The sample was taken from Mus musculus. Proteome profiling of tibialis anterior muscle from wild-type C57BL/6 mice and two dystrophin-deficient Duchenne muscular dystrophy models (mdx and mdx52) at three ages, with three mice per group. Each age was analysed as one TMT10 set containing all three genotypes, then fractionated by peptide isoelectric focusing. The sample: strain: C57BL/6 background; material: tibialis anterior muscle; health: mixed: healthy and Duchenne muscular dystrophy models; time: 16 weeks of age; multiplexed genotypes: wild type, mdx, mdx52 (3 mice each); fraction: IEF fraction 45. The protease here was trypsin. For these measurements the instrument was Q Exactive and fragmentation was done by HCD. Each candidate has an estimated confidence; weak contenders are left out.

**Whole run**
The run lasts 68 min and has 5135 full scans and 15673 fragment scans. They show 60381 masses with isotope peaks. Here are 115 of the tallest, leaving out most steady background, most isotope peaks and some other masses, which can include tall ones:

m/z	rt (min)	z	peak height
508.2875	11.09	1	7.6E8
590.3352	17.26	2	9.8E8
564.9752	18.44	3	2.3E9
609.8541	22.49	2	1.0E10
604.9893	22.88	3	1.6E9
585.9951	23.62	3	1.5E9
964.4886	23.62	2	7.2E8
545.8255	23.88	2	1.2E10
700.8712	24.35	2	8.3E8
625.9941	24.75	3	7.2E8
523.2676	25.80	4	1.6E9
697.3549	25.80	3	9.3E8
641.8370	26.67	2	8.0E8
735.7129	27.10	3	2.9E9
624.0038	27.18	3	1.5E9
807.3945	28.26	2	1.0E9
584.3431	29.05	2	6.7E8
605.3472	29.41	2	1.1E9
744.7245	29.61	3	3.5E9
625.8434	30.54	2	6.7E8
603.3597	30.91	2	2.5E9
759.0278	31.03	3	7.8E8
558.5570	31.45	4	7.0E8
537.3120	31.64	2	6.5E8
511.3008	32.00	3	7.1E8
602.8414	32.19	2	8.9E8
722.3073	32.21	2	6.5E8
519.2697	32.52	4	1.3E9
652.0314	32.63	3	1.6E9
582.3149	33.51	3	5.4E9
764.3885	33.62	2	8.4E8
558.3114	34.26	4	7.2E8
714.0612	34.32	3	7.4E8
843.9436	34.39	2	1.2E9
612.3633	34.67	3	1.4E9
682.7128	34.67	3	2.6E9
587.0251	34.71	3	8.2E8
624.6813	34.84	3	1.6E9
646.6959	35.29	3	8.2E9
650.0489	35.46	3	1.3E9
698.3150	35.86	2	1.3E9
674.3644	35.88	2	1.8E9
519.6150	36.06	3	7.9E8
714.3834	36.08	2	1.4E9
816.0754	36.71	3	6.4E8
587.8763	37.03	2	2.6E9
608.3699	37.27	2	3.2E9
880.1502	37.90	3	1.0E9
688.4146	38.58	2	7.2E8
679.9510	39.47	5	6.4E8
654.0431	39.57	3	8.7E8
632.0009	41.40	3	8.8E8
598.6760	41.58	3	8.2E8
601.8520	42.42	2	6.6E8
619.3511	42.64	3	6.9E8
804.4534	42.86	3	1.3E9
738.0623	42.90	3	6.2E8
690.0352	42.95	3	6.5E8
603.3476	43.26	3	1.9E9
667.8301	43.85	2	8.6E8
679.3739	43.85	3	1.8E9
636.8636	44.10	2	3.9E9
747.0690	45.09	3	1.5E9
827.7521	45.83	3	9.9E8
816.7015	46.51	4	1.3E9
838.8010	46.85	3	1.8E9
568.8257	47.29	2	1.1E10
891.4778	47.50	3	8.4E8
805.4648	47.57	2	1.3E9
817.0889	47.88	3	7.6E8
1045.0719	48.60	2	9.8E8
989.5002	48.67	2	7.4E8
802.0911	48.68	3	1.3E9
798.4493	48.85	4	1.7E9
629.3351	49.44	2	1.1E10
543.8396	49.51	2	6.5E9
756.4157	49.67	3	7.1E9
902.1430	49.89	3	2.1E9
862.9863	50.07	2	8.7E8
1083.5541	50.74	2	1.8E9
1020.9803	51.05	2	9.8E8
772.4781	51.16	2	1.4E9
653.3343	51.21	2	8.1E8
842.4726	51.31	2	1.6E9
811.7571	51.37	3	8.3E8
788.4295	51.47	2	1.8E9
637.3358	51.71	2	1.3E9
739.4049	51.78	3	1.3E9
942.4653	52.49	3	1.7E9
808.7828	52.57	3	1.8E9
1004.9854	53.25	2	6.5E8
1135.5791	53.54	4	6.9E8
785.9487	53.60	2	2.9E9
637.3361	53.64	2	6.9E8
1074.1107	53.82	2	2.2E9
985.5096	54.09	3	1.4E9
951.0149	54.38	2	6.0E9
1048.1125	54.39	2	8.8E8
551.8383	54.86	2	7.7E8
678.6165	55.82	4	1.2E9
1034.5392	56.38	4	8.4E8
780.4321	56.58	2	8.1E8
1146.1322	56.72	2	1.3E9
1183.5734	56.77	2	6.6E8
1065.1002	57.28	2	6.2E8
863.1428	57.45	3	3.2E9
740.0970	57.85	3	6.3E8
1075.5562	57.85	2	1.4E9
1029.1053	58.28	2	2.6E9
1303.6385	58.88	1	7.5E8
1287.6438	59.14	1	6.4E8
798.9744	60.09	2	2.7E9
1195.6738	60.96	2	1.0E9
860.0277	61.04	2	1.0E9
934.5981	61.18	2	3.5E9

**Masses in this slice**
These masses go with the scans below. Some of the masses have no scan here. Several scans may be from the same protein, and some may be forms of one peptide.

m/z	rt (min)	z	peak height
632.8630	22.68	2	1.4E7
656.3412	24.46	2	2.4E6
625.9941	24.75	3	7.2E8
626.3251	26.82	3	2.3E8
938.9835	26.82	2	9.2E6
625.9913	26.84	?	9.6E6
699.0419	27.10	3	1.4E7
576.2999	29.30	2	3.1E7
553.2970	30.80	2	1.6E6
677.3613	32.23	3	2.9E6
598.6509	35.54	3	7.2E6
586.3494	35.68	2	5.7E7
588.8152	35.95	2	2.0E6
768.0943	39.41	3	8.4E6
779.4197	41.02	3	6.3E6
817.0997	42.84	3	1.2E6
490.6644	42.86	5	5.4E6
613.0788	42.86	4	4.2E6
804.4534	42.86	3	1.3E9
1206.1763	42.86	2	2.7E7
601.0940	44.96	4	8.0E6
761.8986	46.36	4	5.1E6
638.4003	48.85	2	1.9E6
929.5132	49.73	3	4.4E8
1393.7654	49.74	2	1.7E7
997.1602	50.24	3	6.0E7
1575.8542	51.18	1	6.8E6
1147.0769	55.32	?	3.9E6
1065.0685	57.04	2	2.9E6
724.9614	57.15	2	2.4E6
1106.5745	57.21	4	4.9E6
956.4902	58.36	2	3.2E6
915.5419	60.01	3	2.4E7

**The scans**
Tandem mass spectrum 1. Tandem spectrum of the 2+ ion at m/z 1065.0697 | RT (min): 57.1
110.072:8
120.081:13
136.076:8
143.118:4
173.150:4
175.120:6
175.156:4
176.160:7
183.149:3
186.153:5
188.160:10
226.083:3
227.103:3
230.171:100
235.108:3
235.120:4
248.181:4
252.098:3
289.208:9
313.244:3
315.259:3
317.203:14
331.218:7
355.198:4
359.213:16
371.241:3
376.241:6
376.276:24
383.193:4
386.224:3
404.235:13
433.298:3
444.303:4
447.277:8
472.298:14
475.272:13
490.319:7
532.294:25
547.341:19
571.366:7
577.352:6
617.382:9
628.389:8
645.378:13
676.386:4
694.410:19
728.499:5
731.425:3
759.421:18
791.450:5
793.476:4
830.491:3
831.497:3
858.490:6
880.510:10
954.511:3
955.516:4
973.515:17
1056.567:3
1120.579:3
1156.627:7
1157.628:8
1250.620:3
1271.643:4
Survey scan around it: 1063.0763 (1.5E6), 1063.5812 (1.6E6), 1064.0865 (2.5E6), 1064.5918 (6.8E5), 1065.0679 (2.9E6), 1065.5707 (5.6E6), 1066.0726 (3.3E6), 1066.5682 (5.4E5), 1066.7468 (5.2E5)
Proposed peptides: {"(+229.16)-SSAGLNVDFESVFGNK(+229.16)": 0.99}
Annotation:
376.28  y1+
490.32  y2+
547.34  y3+
694.41  y4+
793.48  y5+
880.51  y6+
1156.63  y8+
1271.64  y9+
317.20  b1+
404.24  b2+
475.27  b3+
532.29  b4+
645.38  b5+
759.42  b6+
858.49  b7+
973.52  b8+
1120.58  b9+
386.22  b2-H2O+
289.21  a1+
376.24  a2+
447.28  a3+
617.38  a5+
731.43  a6+
830.49  a7+
120.08  imm(F)
230.17  cleaved tag
1157.63  y8+ M+1

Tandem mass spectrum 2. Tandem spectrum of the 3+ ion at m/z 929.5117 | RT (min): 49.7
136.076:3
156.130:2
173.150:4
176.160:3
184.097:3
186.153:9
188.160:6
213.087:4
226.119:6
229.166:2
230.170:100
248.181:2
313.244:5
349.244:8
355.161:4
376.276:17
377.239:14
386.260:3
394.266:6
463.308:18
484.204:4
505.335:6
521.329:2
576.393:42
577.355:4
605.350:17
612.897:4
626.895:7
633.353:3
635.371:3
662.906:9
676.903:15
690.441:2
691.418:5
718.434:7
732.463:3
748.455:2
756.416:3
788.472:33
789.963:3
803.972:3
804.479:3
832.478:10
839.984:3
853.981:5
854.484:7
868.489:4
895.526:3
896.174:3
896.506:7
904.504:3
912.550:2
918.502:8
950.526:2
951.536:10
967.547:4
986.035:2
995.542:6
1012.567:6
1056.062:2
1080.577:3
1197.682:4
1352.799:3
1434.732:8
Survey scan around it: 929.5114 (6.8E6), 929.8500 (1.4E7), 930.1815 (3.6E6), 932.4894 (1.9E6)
Proposed peptides: {"(+229.16)-FK(+100.02)LNYK(+229.16)PQEEYPDLSK(+229.16)": 0.90}
Annotation:
376.28  y1+
463.31  y2+
576.39  y3+
691.42  y4+
788.47  y5+
951.54  y6+
1080.58  y7+
1434.73  y10+
896.51  y11++
377.24  b1+
605.35  b2+
718.43  b3+
832.48  b4+
995.54  b5+
1352.80  b6+
676.90  b6++
853.98  b9++
918.50  b10++
349.24  a1+
577.36  a2+
690.44  a3+
804.48  a4+
967.55  a5+
213.09  int. PD
226.12  int. PQ
355.16  int. PQE
484.20  int. PQEE
521.33  int. YK(+229.16)
635.37  int. NYK(+229.16)
748.46  int. LNYK(+229.16)
136.08  imm(Y)
230.17  cleaved tag
854.48  b9++ M+1

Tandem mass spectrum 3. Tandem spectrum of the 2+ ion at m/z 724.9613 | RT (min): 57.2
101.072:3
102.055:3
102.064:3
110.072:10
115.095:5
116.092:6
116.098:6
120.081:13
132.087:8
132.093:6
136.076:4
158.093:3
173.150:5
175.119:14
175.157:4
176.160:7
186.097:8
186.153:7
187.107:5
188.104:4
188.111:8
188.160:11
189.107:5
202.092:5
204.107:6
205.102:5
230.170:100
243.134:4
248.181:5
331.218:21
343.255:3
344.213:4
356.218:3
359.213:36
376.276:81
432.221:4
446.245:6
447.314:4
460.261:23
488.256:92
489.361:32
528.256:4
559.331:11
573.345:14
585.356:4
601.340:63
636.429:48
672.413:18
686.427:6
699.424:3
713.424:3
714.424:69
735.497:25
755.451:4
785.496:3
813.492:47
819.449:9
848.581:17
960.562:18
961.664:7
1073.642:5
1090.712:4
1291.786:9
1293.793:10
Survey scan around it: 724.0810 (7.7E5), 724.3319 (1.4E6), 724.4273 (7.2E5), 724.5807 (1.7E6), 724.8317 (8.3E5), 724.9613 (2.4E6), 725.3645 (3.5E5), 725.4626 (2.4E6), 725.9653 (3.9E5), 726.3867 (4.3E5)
Proposed peptides: {"(+229.16)-EEILVFIK(+229.16)": 0.99}
Annotation:
376.28  y1+
489.36  y2+
636.43  y3+
735.50  y4+
848.58  y5+
961.66  y6+
1090.71  y7+
359.21  b1+
488.26  b2+
601.34  b3+
714.42  b4+
813.49  b5+
960.56  b6+
1073.64  b7+
331.22  a1+
460.26  a2+
573.35  a3+
686.43  a4+
785.50  a5+
243.13  int. EI
356.22  int. EIL
102.06  imm(E)
120.08  imm(F)
230.17  cleaved tag

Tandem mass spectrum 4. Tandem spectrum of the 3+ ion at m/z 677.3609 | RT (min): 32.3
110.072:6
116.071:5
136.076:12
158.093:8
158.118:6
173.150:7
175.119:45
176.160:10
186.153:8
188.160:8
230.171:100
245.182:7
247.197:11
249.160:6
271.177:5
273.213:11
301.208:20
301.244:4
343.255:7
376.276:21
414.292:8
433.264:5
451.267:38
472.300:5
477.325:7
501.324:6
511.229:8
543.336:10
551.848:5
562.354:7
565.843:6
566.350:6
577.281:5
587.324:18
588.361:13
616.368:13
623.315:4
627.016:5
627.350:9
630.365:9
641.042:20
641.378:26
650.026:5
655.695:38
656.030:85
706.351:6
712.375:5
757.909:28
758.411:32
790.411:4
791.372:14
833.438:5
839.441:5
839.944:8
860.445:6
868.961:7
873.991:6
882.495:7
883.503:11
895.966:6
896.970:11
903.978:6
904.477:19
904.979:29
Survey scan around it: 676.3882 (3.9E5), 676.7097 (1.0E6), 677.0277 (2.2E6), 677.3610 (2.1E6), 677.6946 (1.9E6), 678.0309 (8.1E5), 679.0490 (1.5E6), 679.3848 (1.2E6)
Proposed peptides: {"(+229.16)-AIETK(+229.16)EEM(+15.99)GDYIR selected as M+1": 0.99}
Annotation:
175.12  y1+
451.27  y3+
623.32  y5+
301.21  b1+
414.29  b2+
543.34  b3+
501.32  b5++
565.84  b6++
630.37  b7++
158.09  y1-NH3+
271.18  y2-NH3+
706.35  y6-CH4SO+
273.21  a1+
655.70  precursor-CH4SO+++
136.08  imm(Y)
230.17  cleaved tag
566.35  b6++ M+1
656.03  precursor-CH4SO+++ M+1

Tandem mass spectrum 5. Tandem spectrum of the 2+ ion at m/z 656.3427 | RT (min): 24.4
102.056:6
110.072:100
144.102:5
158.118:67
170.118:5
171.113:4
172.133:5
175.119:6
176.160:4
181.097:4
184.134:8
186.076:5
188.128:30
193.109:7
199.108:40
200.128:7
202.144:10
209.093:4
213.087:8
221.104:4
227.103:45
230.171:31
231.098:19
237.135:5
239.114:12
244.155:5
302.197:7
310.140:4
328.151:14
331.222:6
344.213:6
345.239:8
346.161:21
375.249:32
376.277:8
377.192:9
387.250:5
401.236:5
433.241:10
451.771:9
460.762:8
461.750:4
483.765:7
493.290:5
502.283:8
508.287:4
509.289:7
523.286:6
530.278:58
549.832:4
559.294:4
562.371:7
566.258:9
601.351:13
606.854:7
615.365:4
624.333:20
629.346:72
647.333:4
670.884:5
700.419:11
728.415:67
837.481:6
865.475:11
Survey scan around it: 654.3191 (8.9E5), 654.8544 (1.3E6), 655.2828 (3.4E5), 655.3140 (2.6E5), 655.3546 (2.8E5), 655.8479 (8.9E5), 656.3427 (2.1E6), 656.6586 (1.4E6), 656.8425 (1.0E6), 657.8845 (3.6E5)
Proposed peptides: {"(+229.16)-NGEVVHTPET": 0.99}
Annotation:
346.16  y3+
344.21  b1+
401.24  b2+
530.28  b3+
629.35  b4+
728.42  b5+
865.48  b6+
433.24  b6++
483.77  b7++
102.06  y1-H2O+
231.10  y2-H2O+
328.15  y3-H2O+
566.26  y5-H2O+
523.29  b8-H2O++
502.28  a3+
601.35  a4+
700.42  a5+
837.48  a6+
647.33  precursor-H2O++
171.11  int. TP-CO
181.10  int. TP-H2O
199.11  int. TP
209.09  int. PE-H2O
221.10  int. HT-H2O
227.10  int. PE
237.14  int. VH
239.11  int. HT
110.07  imm(H)
230.17  cleaved tag

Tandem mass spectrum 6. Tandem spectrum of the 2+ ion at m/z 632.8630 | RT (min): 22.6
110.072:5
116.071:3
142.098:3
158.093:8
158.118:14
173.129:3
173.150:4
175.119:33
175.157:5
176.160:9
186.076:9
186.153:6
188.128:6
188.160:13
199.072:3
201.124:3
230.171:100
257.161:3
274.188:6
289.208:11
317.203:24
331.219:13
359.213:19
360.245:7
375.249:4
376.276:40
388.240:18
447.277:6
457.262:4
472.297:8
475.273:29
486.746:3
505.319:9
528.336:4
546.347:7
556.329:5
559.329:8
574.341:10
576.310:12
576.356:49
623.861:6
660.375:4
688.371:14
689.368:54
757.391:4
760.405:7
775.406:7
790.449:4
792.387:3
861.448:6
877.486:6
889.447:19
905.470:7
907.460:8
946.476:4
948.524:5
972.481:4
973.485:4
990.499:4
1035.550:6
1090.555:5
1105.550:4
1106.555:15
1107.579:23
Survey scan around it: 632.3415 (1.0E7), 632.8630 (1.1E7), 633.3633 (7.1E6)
Proposed peptides: {"(+229.16)-SASVDAEK(+229.16)": 0.99}
Annotation:
376.28  y1+
505.32  y2+
576.36  y3+
790.45  y5+
877.49  y6+
948.52  y7+
317.20  b1+
388.24  b2+
475.27  b3+
574.34  b4+
689.37  b5+
760.41  b6+
889.45  b7+
559.33  y3-NH3+
457.26  b3-H2O+
556.33  b4-H2O+
289.21  a1+
360.25  a2+
447.28  a3+
546.35  a4+
861.45  a7+
623.86  precursor-H2O++
230.17  cleaved tag
Apparently also in the isolation window: (+229.16)-ELSESNTVR (2+, m/z 632.34): y1+ 175.12, y2+ 274.19, b2+ 472.30, y5+ 576.31, b4+ 688.37, b5+ 775.41, y7+ 792.39, y8+ 905.47, b7+ 990.50

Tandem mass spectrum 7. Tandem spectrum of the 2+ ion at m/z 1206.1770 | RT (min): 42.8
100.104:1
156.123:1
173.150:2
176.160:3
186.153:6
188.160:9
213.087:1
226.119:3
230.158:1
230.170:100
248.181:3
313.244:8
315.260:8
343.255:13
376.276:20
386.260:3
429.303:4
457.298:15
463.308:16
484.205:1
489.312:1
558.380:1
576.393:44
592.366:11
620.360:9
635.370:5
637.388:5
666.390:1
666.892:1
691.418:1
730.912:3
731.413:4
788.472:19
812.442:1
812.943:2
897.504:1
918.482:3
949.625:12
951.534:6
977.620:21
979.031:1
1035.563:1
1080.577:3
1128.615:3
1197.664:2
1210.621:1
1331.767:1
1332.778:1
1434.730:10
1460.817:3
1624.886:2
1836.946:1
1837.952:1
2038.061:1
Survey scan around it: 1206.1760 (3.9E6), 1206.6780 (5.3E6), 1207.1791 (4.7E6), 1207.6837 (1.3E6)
Against scan 2, the neutral mass is about 375.17 Da lighter. Shared peaks include that scan's y1+, y2+, y3+, y4+, y5+, y6+, y7+ and y10+. Shifted by that mass, divided by the ion's charge: that scan's b3+ to 343.26 (b1+ here), b4+ to 457.30 (b2+ here), b5+ to 620.36 (b3+ here), b6+ to 977.62 (b4+ here), b9++ to 666.39 (b7++ here).
Proposed peptides: {"(+229.16)-LNYK(+229.16)PQEEYPDLSK(+229.16)": 0.99}
Annotation:
376.28  y1+
463.31  y2+
576.39  y3+
691.42  y4+
788.47  y5+
951.53  y6+
1080.58  y7+
1434.73  y10+
343.26  b1+
457.30  b2+
620.36  b3+
977.62  b4+
1331.77  b7+
666.39  b7++
1460.82  b8+
730.91  b8++
812.44  b9++
918.48  b11++
558.38  y3-H2O+
315.26  a1+
429.30  a2+
592.37  a3+
949.63  a4+
1197.66  precursor-NH3++
213.09  int. PD
226.12  int. PQ
484.21  int. PQEE
635.37  int. NYK(+229.16)
230.17  cleaved tag
666.89  b7++ M+1
731.41  b8++ M+1
1332.78  b7+ M+1

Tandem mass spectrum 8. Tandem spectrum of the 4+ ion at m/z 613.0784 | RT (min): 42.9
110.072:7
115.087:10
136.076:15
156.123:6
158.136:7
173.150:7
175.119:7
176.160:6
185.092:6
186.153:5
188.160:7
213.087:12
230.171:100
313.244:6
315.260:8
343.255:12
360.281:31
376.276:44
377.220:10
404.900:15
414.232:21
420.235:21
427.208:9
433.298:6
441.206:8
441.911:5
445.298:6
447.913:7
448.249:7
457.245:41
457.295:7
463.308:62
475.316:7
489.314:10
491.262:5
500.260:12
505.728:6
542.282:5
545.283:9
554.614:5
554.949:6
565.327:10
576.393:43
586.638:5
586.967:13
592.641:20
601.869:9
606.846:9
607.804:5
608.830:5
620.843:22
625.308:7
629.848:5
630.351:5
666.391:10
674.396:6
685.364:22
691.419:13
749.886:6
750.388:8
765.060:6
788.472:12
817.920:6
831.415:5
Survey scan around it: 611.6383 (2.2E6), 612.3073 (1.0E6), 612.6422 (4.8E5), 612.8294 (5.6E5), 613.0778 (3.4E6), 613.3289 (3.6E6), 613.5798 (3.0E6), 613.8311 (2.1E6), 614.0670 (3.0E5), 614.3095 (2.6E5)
Relative to scan 7, the neutral mass is about 37.95 Da heavier. Shared peaks include that scan's b1+, b2+, y1+, y2+, y3+, y4+ and y5+. Moved by the same mass, divided by the ion's charge: that scan's b7++ to 685.36, b8++ to 749.89, b9++ to 831.42.
Proposed peptides: {"(+229.16)-LNYK(+229.16)PQEEYPDLSK(+229.16) with a calcium ion in place of two protons (+37.947 Da); the site is not settled": 0.90}
Annotation:
376.28  y1+
463.31  y2+
576.39  y3+
691.42  y4+
788.47  y5+
343.26  b1+
457.30  b2+
489.31  b4++
601.87  b6++
685.36  b7++
749.89  b8++
831.42  b9++
445.30  y2-H2O+
674.40  y4-NH3+
315.26  a1+
136.08  imm(Y)
230.17  cleaved tag
750.39  b8++ M+1

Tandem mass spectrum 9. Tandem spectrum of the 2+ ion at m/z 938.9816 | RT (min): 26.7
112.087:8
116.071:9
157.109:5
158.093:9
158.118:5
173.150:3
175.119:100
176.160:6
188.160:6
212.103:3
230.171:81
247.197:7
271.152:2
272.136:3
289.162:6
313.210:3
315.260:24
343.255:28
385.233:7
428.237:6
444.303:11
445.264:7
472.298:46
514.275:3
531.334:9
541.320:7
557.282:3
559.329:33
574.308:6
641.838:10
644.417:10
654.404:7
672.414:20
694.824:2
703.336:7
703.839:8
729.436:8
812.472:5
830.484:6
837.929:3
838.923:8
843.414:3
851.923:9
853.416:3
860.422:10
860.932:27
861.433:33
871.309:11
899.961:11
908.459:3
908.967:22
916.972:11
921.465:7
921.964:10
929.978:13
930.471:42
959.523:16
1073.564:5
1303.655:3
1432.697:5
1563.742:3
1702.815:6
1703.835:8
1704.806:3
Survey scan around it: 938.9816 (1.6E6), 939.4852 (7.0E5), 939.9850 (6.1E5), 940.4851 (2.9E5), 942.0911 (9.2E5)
Proposed peptides: {"(+229.16)-LQ(+0.98)SIGTENTEENRR": 0.99}
Annotation:
175.12  y1+
445.26  y3+
574.31  y4+
343.26  b1+
472.30  b2+
559.33  b3+
672.41  b4+
729.44  b5+
830.48  b6+
959.52  b7+
1073.56  b8+
1303.66  b10+
1432.70  b11+
851.92  b13++
157.11  y1-H2O+
158.09  y1-NH3+
313.21  y2-H2O+
428.24  y3-NH3+
557.28  y4-NH3+
694.82  y12-NH3++
541.32  b3-H2O+
654.40  b4-H2O+
812.47  b6-H2O+
843.41  b13-NH3++
315.26  a1+
444.30  a2+
531.33  a3+
644.42  a4+
929.98  precursor-H2O++
930.47  precursor-NH3++
271.15  int. NR
112.09  imm(R-NH3)
230.17  cleaved tag

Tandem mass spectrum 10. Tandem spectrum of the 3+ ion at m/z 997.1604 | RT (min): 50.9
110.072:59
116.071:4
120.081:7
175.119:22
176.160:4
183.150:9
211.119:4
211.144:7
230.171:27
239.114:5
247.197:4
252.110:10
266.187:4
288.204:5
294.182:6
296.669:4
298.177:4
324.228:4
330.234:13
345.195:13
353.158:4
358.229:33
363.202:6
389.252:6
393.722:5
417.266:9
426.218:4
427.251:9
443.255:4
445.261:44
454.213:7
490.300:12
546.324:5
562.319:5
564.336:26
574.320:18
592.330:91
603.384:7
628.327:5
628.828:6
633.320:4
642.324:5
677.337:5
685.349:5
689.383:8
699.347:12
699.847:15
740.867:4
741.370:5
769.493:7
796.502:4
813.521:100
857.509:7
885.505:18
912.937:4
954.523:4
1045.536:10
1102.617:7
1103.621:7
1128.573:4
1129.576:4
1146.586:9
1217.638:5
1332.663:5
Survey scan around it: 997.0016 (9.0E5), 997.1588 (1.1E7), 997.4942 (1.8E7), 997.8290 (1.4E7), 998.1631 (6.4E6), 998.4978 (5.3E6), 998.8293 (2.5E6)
Proposed peptides: {"(+229.16)-QSFPPVC(+57.02)THNM(+15.99)LDDSSDPILTTIR": 0.99}
Annotation:
175.12  y1+
288.20  y2+
389.25  y3+
490.30  y4+
603.38  y5+
813.52  y7+
1102.62  y10+
1217.64  y11+
1332.66  y12+
358.23  b1+
445.26  b2+
592.33  b3+
689.38  b4+
885.51  b6+
1045.54  b7+
1146.59  b8+
642.32  b9++
699.35  b10++
427.25  b2-H2O+
574.32  b3-H2O+
1128.57  b8-H2O+
633.32  b9-H2O++
330.23  a1+
417.27  a2+
564.34  a3+
857.51  a6+
183.15  int. PI-CO
211.12  int. TH-CO
211.14  int. PI
239.11  int. TH
252.11  int. HN
294.18  int. PPV
324.23  int. PIL
353.16  int. THN
454.21  int. PPVC(+57.02)
110.07  imm(H)
120.08  imm(F)
230.17  cleaved tag
699.85  b10++ M+1
1103.62  y10+ M+1
1129.58  b8-H2O+ M+1

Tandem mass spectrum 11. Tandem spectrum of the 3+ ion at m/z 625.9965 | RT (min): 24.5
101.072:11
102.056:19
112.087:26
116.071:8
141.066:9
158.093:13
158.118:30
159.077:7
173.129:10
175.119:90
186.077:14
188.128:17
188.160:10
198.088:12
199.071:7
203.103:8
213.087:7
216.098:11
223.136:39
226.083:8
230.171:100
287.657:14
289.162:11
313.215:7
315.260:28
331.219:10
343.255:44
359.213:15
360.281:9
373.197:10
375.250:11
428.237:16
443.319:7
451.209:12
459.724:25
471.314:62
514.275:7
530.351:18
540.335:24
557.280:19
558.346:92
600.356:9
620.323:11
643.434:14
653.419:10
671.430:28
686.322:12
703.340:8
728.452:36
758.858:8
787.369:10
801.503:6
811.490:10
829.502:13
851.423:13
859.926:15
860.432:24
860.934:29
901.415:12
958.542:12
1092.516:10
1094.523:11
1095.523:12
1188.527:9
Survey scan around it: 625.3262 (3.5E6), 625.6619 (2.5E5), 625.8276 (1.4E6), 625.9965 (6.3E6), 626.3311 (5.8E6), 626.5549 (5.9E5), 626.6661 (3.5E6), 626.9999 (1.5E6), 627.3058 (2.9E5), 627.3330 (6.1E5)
Against scan 9, this peptide measures about 0.98 Da lighter. Shared peaks include that scan's b1+ and y1+. Moved by the same mass: scan 9's b2+ to 471.31, b3+ to 558.35, b4+ to 671.43, b5+ to 728.45, b6+ to 829.50.
Proposed peptides: {"(+229.16)-LQSIGTENTEENRR": 0.99}
Annotation:
175.12  y1+
331.22  y2+
223.14  y3++
287.66  y4++
459.72  y7++
343.26  b1+
471.31  b2+
558.35  b3+
671.43  b4+
728.45  b5+
829.50  b6+
958.54  b7+
158.09  y1-NH3+
428.24  y3-NH3+
557.28  y4-NH3+
686.32  y5-NH3+
787.37  y6-NH3+
901.42  y7-NH3+
451.21  y7-NH3++
1188.53  y10-NH3+
758.86  y13-NH3++
540.34  b3-H2O+
653.42  b4-H2O+
811.49  b6-H2O+
315.26  a1+
443.32  a2+
530.35  a3+
643.43  a4+
801.50  a6+
620.32  precursor-NH3+++
141.07  int. GT-H2O
159.08  int. GT
198.09  int. QS-H2O
216.10  int. QS
101.07  imm(Q)
102.06  imm(E)
112.09  imm(R-NH3)
230.17  cleaved tag

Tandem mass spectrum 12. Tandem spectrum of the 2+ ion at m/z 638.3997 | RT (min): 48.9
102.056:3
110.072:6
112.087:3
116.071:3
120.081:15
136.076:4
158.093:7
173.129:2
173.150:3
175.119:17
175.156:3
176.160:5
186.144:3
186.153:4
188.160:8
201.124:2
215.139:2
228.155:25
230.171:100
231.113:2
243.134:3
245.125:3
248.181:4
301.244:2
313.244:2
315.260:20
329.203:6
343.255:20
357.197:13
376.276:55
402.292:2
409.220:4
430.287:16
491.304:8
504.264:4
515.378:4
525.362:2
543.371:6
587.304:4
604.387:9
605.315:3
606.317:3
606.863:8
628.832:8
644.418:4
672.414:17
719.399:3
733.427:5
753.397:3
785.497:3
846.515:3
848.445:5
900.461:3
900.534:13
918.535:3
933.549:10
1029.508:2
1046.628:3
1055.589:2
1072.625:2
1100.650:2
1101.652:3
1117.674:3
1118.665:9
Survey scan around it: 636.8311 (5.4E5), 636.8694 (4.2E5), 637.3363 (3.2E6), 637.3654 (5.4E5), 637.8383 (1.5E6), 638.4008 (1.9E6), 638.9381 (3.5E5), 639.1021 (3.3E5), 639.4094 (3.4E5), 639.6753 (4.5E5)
Proposed peptides: {"(+229.16)-ISLELDK(+229.16)": 0.99}
Annotation:
376.28  y1+
491.30  y2+
604.39  y3+
733.43  y4+
846.52  y5+
933.55  y6+
343.26  b1+
430.29  b2+
543.37  b3+
672.41  b4+
785.50  b5+
900.53  b6+
525.36  b3-H2O+
315.26  a1+
402.29  a2+
515.38  a3+
644.42  a4+
102.06  imm(E)
230.17  cleaved tag

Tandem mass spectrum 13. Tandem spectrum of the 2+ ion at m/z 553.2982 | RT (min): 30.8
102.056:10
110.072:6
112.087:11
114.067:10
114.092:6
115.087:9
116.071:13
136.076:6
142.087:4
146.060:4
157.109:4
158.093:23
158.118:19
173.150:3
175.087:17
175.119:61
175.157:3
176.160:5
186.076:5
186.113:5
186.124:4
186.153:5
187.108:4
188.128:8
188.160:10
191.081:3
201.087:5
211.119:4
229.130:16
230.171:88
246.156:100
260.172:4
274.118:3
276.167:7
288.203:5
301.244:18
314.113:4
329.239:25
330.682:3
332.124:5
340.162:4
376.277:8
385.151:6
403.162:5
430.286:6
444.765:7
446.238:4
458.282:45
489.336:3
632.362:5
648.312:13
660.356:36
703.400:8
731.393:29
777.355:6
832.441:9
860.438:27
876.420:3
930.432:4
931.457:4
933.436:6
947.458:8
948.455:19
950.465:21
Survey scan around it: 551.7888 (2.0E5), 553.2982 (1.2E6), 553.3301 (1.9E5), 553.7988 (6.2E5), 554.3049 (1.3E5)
Proposed peptides: {"(+229.16)-VEW(+15.99)AEAR": 0.90}
Annotation:
175.12  y1+
246.16  y2+
446.24  y4+
648.31  y5+
777.36  y6+
329.24  b1+
458.28  b2+
660.36  b3+
731.39  b4+
860.44  b5+
157.11  y1-H2O+
158.09  y1-NH3+
229.13  y2-NH3+
301.24  a1+
430.29  a2+
632.36  a3+
703.40  a4+
832.44  a5+
201.09  int. AE
274.12  int. W(+15.99)A
314.11  int. EW(+15.99)-H2O
332.12  int. EW(+15.99)
385.15  int. EW(+15.99)A-H2O
403.16  int. EW(+15.99)A
102.06  imm(E)
112.09  imm(R-NH3)
230.17  cleaved tag

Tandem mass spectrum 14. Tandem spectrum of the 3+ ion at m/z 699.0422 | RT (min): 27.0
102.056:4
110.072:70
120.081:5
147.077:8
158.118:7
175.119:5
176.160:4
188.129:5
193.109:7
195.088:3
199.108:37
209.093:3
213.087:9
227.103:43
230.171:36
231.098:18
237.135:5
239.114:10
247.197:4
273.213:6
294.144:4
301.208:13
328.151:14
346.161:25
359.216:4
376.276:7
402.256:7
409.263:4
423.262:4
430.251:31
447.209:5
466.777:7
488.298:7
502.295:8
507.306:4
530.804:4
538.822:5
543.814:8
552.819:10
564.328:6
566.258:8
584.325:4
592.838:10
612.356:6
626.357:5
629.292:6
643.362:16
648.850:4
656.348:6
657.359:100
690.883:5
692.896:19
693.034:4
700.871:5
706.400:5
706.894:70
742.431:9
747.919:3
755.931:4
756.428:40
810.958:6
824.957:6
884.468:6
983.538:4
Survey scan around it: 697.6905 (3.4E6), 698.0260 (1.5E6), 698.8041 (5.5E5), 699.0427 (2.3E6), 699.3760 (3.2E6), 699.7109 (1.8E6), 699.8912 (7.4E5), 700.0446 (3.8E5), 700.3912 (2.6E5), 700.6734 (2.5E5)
Proposed peptides: {"(+229.16)-AEPEK(+229.16)NGEVVHTPET": 0.99}
Annotation:
346.16  y3+
447.21  y4+
301.21  b1+
430.25  b2+
656.35  b4+
507.31  b5++
564.33  b6++
592.84  b7++
657.36  b8++
706.89  b9++
756.43  b10++
824.96  b11++
102.06  y1-H2O+
231.10  y2-H2O+
328.15  y3-H2O+
566.26  y5-H2O+
584.33  b7-NH3++
648.85  b8-NH3++
747.92  b10-NH3++
273.21  a1+
402.26  a2+
693.03  precursor-H2O+++
199.11  int. TP
209.09  int. EP-H2O
227.10  int. EP
237.14  int. VH
239.11  int. HT
884.47  int. PEK(+229.16)NGE
110.07  imm(H)
230.17  cleaved tag

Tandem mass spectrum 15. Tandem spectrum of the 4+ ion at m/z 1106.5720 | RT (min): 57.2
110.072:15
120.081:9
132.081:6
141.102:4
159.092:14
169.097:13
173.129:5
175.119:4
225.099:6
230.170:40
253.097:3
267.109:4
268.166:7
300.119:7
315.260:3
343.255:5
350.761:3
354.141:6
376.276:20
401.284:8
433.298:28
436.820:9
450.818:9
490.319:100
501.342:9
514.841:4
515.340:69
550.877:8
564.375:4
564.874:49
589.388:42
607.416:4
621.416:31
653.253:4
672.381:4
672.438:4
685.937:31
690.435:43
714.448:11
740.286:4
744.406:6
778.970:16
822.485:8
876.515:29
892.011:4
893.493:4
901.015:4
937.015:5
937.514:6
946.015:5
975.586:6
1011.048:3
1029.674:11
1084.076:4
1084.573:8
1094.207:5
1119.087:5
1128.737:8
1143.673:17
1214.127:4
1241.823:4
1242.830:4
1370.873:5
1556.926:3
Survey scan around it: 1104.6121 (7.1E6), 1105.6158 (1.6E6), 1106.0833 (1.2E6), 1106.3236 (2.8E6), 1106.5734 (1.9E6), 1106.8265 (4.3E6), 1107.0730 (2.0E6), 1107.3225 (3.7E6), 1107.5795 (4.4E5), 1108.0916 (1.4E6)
Proposed peptides: {"(+229.16)-LK(+229.16)TVEVLEGESC(+57.02)SFEC(+57.02)VLSHESPSDPAVWTVGGK(+229.16) selected as M+2": 0.99}
Annotation:
376.28  y1+
433.30  y2+
490.32  y3+
589.39  y4+
690.44  y5+
876.52  y6+
975.59  y7+
1143.67  y9+
343.26  b1+
350.76  b2++
401.28  b3++
450.82  b4++
1029.67  b5+
515.34  b5++
1128.74  b6+
564.87  b6++
1241.82  b7+
621.42  b7++
1370.87  b8+
685.94  b8++
714.45  b9++
1556.93  b10+
778.97  b10++
822.49  b11++
946.02  b13++
1084.08  b15++
893.49  b12-H2O++
937.02  b13-H2O++
315.26  a1+
141.10  int. PA-CO
169.10  int. PA
225.10  int. SH
267.11  int. HE
268.17  int. PAV
300.12  int. PSD
354.14  int. SHE
110.07  imm(H)
120.08  imm(F)
159.09  imm(W)
230.17  cleaved tag
937.51  b13-H2O++ M+1
1084.57  b15++ M+1
1242.83  b7+ M+1

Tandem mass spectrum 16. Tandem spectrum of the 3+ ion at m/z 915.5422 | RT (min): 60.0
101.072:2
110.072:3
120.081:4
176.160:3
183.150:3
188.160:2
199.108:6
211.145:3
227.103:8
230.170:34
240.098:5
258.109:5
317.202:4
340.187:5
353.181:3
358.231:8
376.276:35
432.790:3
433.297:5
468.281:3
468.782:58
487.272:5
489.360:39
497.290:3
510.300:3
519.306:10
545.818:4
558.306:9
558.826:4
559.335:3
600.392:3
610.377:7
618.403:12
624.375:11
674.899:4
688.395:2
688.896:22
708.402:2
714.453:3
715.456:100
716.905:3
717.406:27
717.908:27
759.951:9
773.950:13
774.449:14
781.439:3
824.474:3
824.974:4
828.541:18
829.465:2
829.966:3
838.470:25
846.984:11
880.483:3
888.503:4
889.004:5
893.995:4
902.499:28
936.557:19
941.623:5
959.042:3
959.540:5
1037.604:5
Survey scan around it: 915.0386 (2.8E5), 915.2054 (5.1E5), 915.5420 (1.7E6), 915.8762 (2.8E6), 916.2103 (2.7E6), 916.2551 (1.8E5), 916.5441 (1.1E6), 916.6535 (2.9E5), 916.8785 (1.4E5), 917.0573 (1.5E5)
Proposed peptides: {"(+229.16)-SFK(+229.16)DTPLEGLEQLLPELK(+229.16)": 0.99}
Annotation:
376.28  y1+
489.36  y2+
618.40  y3+
715.46  y4+
358.23  y4++
828.54  y5+
941.62  y6+
317.20  b1+
936.56  b4+
468.78  b4++
1037.60  b5+
519.31  b5++
624.38  b7++
688.90  b8++
717.41  b9++
773.95  b10++
838.47  b11++
902.50  b12++
959.04  b13++
600.39  y3-H2O+
510.30  b5-H2O++
558.83  b6-H2O++
708.40  b9-H2O++
829.47  b11-H2O++
183.15  int. PL-CO
199.11  int. TP
211.15  int. PL
227.10  int. PE
240.10  int. EQ-H2O
258.11  int. EQ
340.19  int. PLE
101.07  imm(Q)
120.08  imm(F)
230.17  cleaved tag
717.91  b9++ M+1
774.45  b10++ M+1
829.97  b11-H2O++ M+1
959.54  b13++ M+1

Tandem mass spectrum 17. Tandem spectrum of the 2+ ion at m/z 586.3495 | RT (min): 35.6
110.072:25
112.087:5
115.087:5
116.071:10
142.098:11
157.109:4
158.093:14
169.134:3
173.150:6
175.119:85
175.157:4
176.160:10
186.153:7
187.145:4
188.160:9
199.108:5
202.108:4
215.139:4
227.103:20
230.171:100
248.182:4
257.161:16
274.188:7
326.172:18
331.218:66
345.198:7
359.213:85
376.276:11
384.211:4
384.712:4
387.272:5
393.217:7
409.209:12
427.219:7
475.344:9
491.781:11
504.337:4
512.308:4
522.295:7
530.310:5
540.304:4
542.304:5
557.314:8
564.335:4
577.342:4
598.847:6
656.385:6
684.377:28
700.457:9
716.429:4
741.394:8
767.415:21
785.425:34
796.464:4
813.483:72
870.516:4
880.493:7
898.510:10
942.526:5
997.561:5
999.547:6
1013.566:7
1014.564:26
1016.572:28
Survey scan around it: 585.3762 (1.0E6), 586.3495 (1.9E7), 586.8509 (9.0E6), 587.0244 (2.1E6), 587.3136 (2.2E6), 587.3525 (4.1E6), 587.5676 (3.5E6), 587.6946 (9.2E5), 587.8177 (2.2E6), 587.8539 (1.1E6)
Proposed peptides: {"(+229.16)-EPEVTIVR": 0.99}
Annotation:
175.12  y1+
274.19  y2+
387.27  y3+
716.43  y6+
813.48  y7+
359.21  b1+
684.38  b4+
785.43  b5+
898.51  b6+
157.11  y1-H2O+
158.09  y1-NH3+
257.16  y2-NH3+
796.46  y7-NH3+
767.42  b5-H2O+
880.49  b6-H2O+
331.22  a1+
557.31  a3+
656.39  a4+
870.52  a6+
577.34  precursor-H2O++
187.15  int. TI-CO
199.11  int. PE-CO
215.14  int. TI
227.10  int. PE
326.17  int. PEV
427.22  int. PEVT
540.30  int. PEVTI
112.09  imm(R-NH3)
230.17  cleaved tag

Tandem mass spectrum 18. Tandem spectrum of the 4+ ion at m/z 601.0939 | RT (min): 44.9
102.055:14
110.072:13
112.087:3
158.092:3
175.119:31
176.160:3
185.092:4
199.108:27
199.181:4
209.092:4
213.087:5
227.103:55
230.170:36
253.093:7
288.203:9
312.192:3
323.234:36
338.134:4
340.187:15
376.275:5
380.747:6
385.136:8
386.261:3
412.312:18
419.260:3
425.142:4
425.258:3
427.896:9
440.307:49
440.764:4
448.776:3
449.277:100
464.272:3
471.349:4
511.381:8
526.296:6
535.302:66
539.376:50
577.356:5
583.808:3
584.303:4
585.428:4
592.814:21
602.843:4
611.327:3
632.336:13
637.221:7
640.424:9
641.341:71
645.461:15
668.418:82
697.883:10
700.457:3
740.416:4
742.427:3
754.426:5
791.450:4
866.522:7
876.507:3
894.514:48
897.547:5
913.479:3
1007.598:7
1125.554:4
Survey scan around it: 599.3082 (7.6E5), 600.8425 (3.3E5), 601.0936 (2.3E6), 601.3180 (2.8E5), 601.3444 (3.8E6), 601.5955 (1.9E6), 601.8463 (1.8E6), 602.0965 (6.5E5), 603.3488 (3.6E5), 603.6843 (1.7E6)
Proposed peptides: {"(+229.16)-PIVEPEILPDGDHDLK(+229.16)R": 0.99}
Annotation:
175.12  y1+
645.46  y3+
323.23  y3++
380.75  y4++
897.55  y5+
449.28  y5++
535.30  y7++
592.81  y8++
641.34  y9++
427.90  y9+++
697.88  y10++
754.43  y11++
440.31  b2+
539.38  b3+
668.42  b4+
894.51  b6+
1007.60  b7+
158.09  y1-NH3+
440.76  y5-NH3++
526.30  y7-H2O++
583.81  y8-H2O++
584.30  y8-NH3++
632.34  y9-H2O++
876.51  b6-H2O+
412.31  a2+
511.38  a3+
640.42  a4+
866.52  a6+
185.09  int. PD-CO
199.11  int. EP-CO
209.09  int. EP-H2O
213.09  int. PD
227.10  int. EP
253.09  int. DH
340.19  int. PEI
385.14  int. PDGD
425.14  int. DGDH
471.35  int. LK(+229.16)
637.22  int. PDGDHD
102.06  imm(E)
110.07  imm(H)
112.09  imm(R-NH3)
230.17  cleaved tag

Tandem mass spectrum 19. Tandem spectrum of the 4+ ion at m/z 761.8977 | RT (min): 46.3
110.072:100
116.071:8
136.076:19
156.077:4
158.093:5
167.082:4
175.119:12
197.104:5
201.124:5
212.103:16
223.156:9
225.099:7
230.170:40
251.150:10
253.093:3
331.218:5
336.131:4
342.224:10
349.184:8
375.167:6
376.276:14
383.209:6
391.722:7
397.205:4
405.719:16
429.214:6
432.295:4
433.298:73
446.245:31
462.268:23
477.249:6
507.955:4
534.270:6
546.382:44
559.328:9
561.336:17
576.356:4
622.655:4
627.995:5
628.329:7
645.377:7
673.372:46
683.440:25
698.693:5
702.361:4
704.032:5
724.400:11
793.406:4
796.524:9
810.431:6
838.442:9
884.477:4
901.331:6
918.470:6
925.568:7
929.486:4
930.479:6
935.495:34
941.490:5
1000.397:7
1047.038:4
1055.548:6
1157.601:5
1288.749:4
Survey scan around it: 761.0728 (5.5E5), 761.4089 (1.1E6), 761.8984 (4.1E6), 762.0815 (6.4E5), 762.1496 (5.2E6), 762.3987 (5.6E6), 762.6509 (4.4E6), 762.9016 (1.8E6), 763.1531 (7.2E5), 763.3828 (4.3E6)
Proposed peptides: {"(+229.16)-TDLNHE(+14.02)NLK(+229.16)GGDDLDPNYVLSSR": 0.90}
Annotation:
175.12  y1+
349.18  y3+
462.27  y4+
561.34  y5+
724.40  y6+
838.44  y7+
935.50  y8+
331.22  b1+
446.25  b2+
559.33  b3+
673.37  b4+
810.43  b5+
405.72  b5++
477.25  b6++
534.27  b7++
941.49  b13++
628.00  b13+++
1055.55  b15++
704.03  b15+++
158.09  y1-NH3+
918.47  y8-NH3+
793.41  b5-NH3+
397.21  b5-NH3++
1047.04  b15-NH3++
645.38  a4+
201.12  int. LS
212.10  int. PN
375.17  int. PNY
110.07  imm(H)
136.08  imm(Y)
230.17  cleaved tag
628.33  b13+++ M+1

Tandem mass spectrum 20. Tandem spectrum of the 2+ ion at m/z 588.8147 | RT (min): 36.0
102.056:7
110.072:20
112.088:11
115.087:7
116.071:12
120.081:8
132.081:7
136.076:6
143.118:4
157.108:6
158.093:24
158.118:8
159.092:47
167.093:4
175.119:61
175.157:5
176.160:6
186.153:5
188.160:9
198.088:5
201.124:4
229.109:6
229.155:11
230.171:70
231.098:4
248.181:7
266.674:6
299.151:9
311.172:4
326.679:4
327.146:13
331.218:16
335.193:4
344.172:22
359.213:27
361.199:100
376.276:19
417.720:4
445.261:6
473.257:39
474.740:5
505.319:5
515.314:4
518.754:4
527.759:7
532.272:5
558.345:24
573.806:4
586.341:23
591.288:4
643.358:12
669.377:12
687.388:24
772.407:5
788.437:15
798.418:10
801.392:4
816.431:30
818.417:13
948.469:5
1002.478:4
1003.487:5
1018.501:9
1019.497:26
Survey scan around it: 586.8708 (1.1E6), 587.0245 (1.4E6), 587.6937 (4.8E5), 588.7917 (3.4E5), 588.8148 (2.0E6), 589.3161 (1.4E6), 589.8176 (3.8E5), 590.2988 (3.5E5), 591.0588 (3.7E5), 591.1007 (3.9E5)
Proposed peptides: {"(+229.16)-ENITEWR": 0.99}
Annotation:
175.12  y1+
361.20  y2+
591.29  y4+
818.42  y6+
359.21  b1+
473.26  b2+
586.34  b3+
687.39  b4+
816.43  b5+
157.11  y1-H2O+
158.09  y1-NH3+
344.17  y2-NH3+
801.39  y6-NH3+
669.38  b4-H2O+
798.42  b5-H2O+
331.22  a1+
445.26  a2+
558.35  a3+
788.44  a5+
231.10  int. TE
102.06  imm(E)
112.09  imm(R-NH3)
159.09  imm(W)
230.17  cleaved tag

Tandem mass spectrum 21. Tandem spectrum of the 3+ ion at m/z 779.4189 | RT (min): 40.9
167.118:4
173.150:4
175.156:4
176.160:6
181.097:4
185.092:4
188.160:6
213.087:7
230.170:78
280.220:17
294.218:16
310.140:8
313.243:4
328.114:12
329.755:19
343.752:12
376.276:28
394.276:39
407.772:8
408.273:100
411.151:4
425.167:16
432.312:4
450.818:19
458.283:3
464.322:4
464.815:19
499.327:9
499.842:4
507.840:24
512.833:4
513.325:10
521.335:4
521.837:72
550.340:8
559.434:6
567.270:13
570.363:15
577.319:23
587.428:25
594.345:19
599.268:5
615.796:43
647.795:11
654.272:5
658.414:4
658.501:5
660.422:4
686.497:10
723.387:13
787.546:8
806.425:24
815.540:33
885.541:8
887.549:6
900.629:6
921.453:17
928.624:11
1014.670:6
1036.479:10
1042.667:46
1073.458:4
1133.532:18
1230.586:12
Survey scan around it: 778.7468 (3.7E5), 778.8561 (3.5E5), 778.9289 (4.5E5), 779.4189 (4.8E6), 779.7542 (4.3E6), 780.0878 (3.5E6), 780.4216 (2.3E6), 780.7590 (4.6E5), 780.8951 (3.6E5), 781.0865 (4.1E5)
Proposed peptides: {"(+229.16)-K(+229.16)VEINPPDDM(+15.99)EW(+31.99)K(+229.16)": 0.80, "(+229.16)-K(+229.16)VEINPP(+15.99)DDMEW(+31.99)K(+229.16)": 0.10}
Annotation, taking the likeliest candidate:
376.28  y1+
594.35  y2+
723.39  y3+
599.27  y7++
647.80  y8++
587.43  b1+
294.22  b1++
686.50  b2+
343.75  b2++
815.54  b3+
408.27  b3++
928.62  b4+
464.82  b4++
1042.67  b5+
521.84  b5++
570.36  b6++
577.32  y2-NH3+
806.43  y4-CH4SO+
921.45  y5-CH4SO+
1036.48  y6-CH4SO+
1133.53  y7-CH4SO+
567.27  y7-CH4SO++
1230.59  y8-CH4SO+
615.80  y8-CH4SO++
512.83  b5-H2O++
513.33  b5-NH3++
559.43  a1+
658.50  a2+
787.55  a3+
900.63  a4+
1014.67  a5+
185.09  int. PD-CO
213.09  int. PD
310.14  int. PPD
328.11  int. PDD
425.17  int. PPDD
230.17  cleaved tag

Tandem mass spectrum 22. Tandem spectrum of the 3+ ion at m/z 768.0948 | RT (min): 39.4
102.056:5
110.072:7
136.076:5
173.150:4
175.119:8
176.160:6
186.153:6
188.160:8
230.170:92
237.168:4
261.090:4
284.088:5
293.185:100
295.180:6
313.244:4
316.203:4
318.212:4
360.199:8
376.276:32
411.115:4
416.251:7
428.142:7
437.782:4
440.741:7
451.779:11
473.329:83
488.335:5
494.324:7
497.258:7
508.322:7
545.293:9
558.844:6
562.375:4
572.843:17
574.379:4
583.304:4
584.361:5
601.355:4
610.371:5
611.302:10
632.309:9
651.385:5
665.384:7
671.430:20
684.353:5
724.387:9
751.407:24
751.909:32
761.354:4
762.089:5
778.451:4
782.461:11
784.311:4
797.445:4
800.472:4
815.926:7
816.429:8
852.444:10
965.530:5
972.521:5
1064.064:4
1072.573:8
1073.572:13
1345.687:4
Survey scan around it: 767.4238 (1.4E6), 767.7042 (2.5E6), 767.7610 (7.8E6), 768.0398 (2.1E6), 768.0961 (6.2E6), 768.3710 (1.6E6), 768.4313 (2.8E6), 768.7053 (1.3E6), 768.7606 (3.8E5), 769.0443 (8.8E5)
Proposed peptides: {"(+229.16)-WEK(+229.16)LEGQGDEPTPK(+229.16) selected as M+1": 0.99}
Annotation:
376.28  y1+
473.33  y2+
237.17  y2++
574.38  y3+
671.43  y4+
800.47  y5+
972.52  y7+
416.25  b1+
545.29  b2+
451.78  b3++
508.32  b4++
572.84  b5++
601.36  b6++
665.38  b7++
751.41  b9++
815.93  b10++
782.46  y5-H2O+
762.09  precursor-NH3+++
102.06  imm(E)
230.17  cleaved tag
751.91  b9++ M+1
816.43  b10++ M+1

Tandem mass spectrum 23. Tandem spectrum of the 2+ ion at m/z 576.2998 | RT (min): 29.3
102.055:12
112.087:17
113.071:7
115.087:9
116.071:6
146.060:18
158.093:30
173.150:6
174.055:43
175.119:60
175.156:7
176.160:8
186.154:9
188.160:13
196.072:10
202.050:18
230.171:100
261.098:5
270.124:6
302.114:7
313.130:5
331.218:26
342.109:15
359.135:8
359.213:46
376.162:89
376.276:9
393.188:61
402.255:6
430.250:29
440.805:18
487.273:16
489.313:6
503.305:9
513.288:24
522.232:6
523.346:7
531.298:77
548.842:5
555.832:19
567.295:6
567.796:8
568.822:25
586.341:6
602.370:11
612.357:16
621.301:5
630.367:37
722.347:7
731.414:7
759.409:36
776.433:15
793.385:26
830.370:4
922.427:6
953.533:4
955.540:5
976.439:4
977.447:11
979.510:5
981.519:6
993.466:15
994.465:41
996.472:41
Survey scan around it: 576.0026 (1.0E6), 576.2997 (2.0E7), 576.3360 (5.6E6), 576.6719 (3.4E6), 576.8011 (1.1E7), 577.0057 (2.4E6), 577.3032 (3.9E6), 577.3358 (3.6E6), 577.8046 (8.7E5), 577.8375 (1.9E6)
Proposed peptides: {"(+229.16)-EATVEW(+31.99)R": 0.90}
Annotation:
175.12  y1+
393.19  y2+
522.23  y3+
621.30  y4+
722.35  y5+
793.39  y6+
359.21  b1+
430.25  b2+
531.30  b3+
630.37  b4+
759.41  b5+
158.09  y1-NH3+
376.16  y2-NH3+
513.29  b3-H2O+
612.36  b4-H2O+
331.22  a1+
402.26  a2+
503.31  a3+
602.37  a4+
731.41  a5+
567.30  precursor-H2O++
102.06  imm(E)
112.09  imm(R-NH3)
230.17  cleaved tag
567.80  precursor-H2O++ M+1

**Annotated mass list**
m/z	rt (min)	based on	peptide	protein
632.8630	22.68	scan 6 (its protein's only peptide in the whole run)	(+229.16)-SASVDAEK(+229.16)	Cul4a (or a close relative) (rests on one peptide)
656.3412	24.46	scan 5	(+229.16)-NGEVVHTPET	Slc16a3
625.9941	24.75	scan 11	(+229.16)-LQSIGTENTEENRR	Aldoa
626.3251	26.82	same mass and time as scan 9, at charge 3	(+229.16)-LQ(+0.98)SIGTENTEENRR	Aldoa
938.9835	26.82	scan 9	(+229.16)-LQ(+0.98)SIGTENTEENRR	Aldoa
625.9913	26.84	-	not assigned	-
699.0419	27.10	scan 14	(+229.16)-AEPEK(+229.16)NGEVVHTPET	Slc16a3
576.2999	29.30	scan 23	(+229.16)-EATVEW(+31.99)R	Obscn
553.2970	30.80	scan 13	(+229.16)-VEW(+15.99)AEAR	Cpt1b
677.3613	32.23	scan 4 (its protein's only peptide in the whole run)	(+229.16)-AIETK(+229.16)EEM(+15.99)GDYIR selected as M+1	Ccdc93 (rests on one peptide)
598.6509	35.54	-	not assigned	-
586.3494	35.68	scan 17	(+229.16)-EPEVTIVR	Obscn
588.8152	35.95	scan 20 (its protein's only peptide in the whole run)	(+229.16)-ENITEWR	Prps2 (rests on one peptide)
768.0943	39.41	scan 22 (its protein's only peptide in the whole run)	(+229.16)-WEK(+229.16)LEGQGDEPTPK(+229.16) selected as M+1	Sugt1 (rests on one peptide)
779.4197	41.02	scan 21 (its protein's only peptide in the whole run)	(+229.16)-K(+229.16)VEINPPDDM(+15.99)EW(+31.99)K(+229.16) (site uncertain)	Sugt1 (rests on one peptide)
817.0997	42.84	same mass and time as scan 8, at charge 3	(+229.16)-LNYK(+229.16)PQEEYPDLSK(+229.16) + a calcium ion in place of two protons (+37.947 Da) (site open)	Ckm
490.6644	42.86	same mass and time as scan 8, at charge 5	(+229.16)-LNYK(+229.16)PQEEYPDLSK(+229.16) and a calcium ion in place of two protons (+37.947 Da), position not fixed by the fragments	Ckm
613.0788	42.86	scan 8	(+229.16)-LNYK(+229.16)PQEEYPDLSK(+229.16) with a calcium ion in place of two protons (+37.947 Da) (unlocalised)	Ckm
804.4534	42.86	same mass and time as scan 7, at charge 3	(+229.16)-LNYK(+229.16)PQEEYPDLSK(+229.16)	Ckm
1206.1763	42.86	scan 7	(+229.16)-LNYK(+229.16)PQEEYPDLSK(+229.16)	Ckm
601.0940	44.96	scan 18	(+229.16)-PIVEPEILPDGDHDLK(+229.16)R	Aldoa (or a close relative)
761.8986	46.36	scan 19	(+229.16)-TDLNHE(+14.02)NLK(+229.16)GGDDLDPNYVLSSR	Ckm
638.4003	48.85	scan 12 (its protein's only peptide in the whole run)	(+229.16)-ISLELDK(+229.16)	Dhrs7c (rests on one peptide)
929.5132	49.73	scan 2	(+229.16)-FK(+100.02)LNYK(+229.16)PQEEYPDLSK(+229.16)	Ckm
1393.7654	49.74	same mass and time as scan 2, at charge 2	(+229.16)-FK(+100.02)LNYK(+229.16)PQEEYPDLSK(+229.16)	Ckm
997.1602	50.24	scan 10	(+229.16)-QSFPPVC(+57.02)THNM(+15.99)LDDSSDPILTTIR	Gys1
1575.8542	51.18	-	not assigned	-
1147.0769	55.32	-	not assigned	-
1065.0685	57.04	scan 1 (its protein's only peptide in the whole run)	(+229.16)-SSAGLNVDFESVFGNK(+229.16)	Picalm (rests on one peptide)
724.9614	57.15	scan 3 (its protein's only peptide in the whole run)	(+229.16)-EEILVFIK(+229.16)	Rabggtb (rests on one peptide)
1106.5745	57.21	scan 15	(+229.16)-LK(+229.16)TVEVLEGESC(+57.02)SFEC(+57.02)VLSHESPSDPAVWTVGGK(+229.16) selected as M+2	Obscn
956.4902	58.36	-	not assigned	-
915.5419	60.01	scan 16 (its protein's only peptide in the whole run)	(+229.16)-SFK(+229.16)DTPLEGLEQLLPELK(+229.16)	Tmem143 (rests on one peptide)

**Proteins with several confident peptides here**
- Scans 2, 7, 8 and 19: 3 peptides of Creatine kinase M-type (Ckm, P07310). These scans cover residues 10-25 and 108-130 of its 381 residues.
- Scans 5 and 14: 2 peptides of Monocarboxylate transporter 4 (Slc16a3, P57787). These scans cover residues 454-468 of its 470 residues.
- Scans 9, 11 and 18: 2 peptides of Fructose-bisphosphate aldolase A (Aldoa, P05064). These scans cover residues 44-57 and 185-201 of its 364 residues. 1 of the peptides could also come from a close relative.
- Scans 15, 17 and 23: 3 peptides of Obscurin (Obscn, A2AAJ9). These scans cover residues 3174-3207, 4421-4427 and 5101-5108 of its 8886 residues.
- Scans 21 and 22: 2 peptides of Protein SGT1 homolog (Sugt1, Q9CX34). These scans cover residues 225-238 and 322-334 of its 336 residues.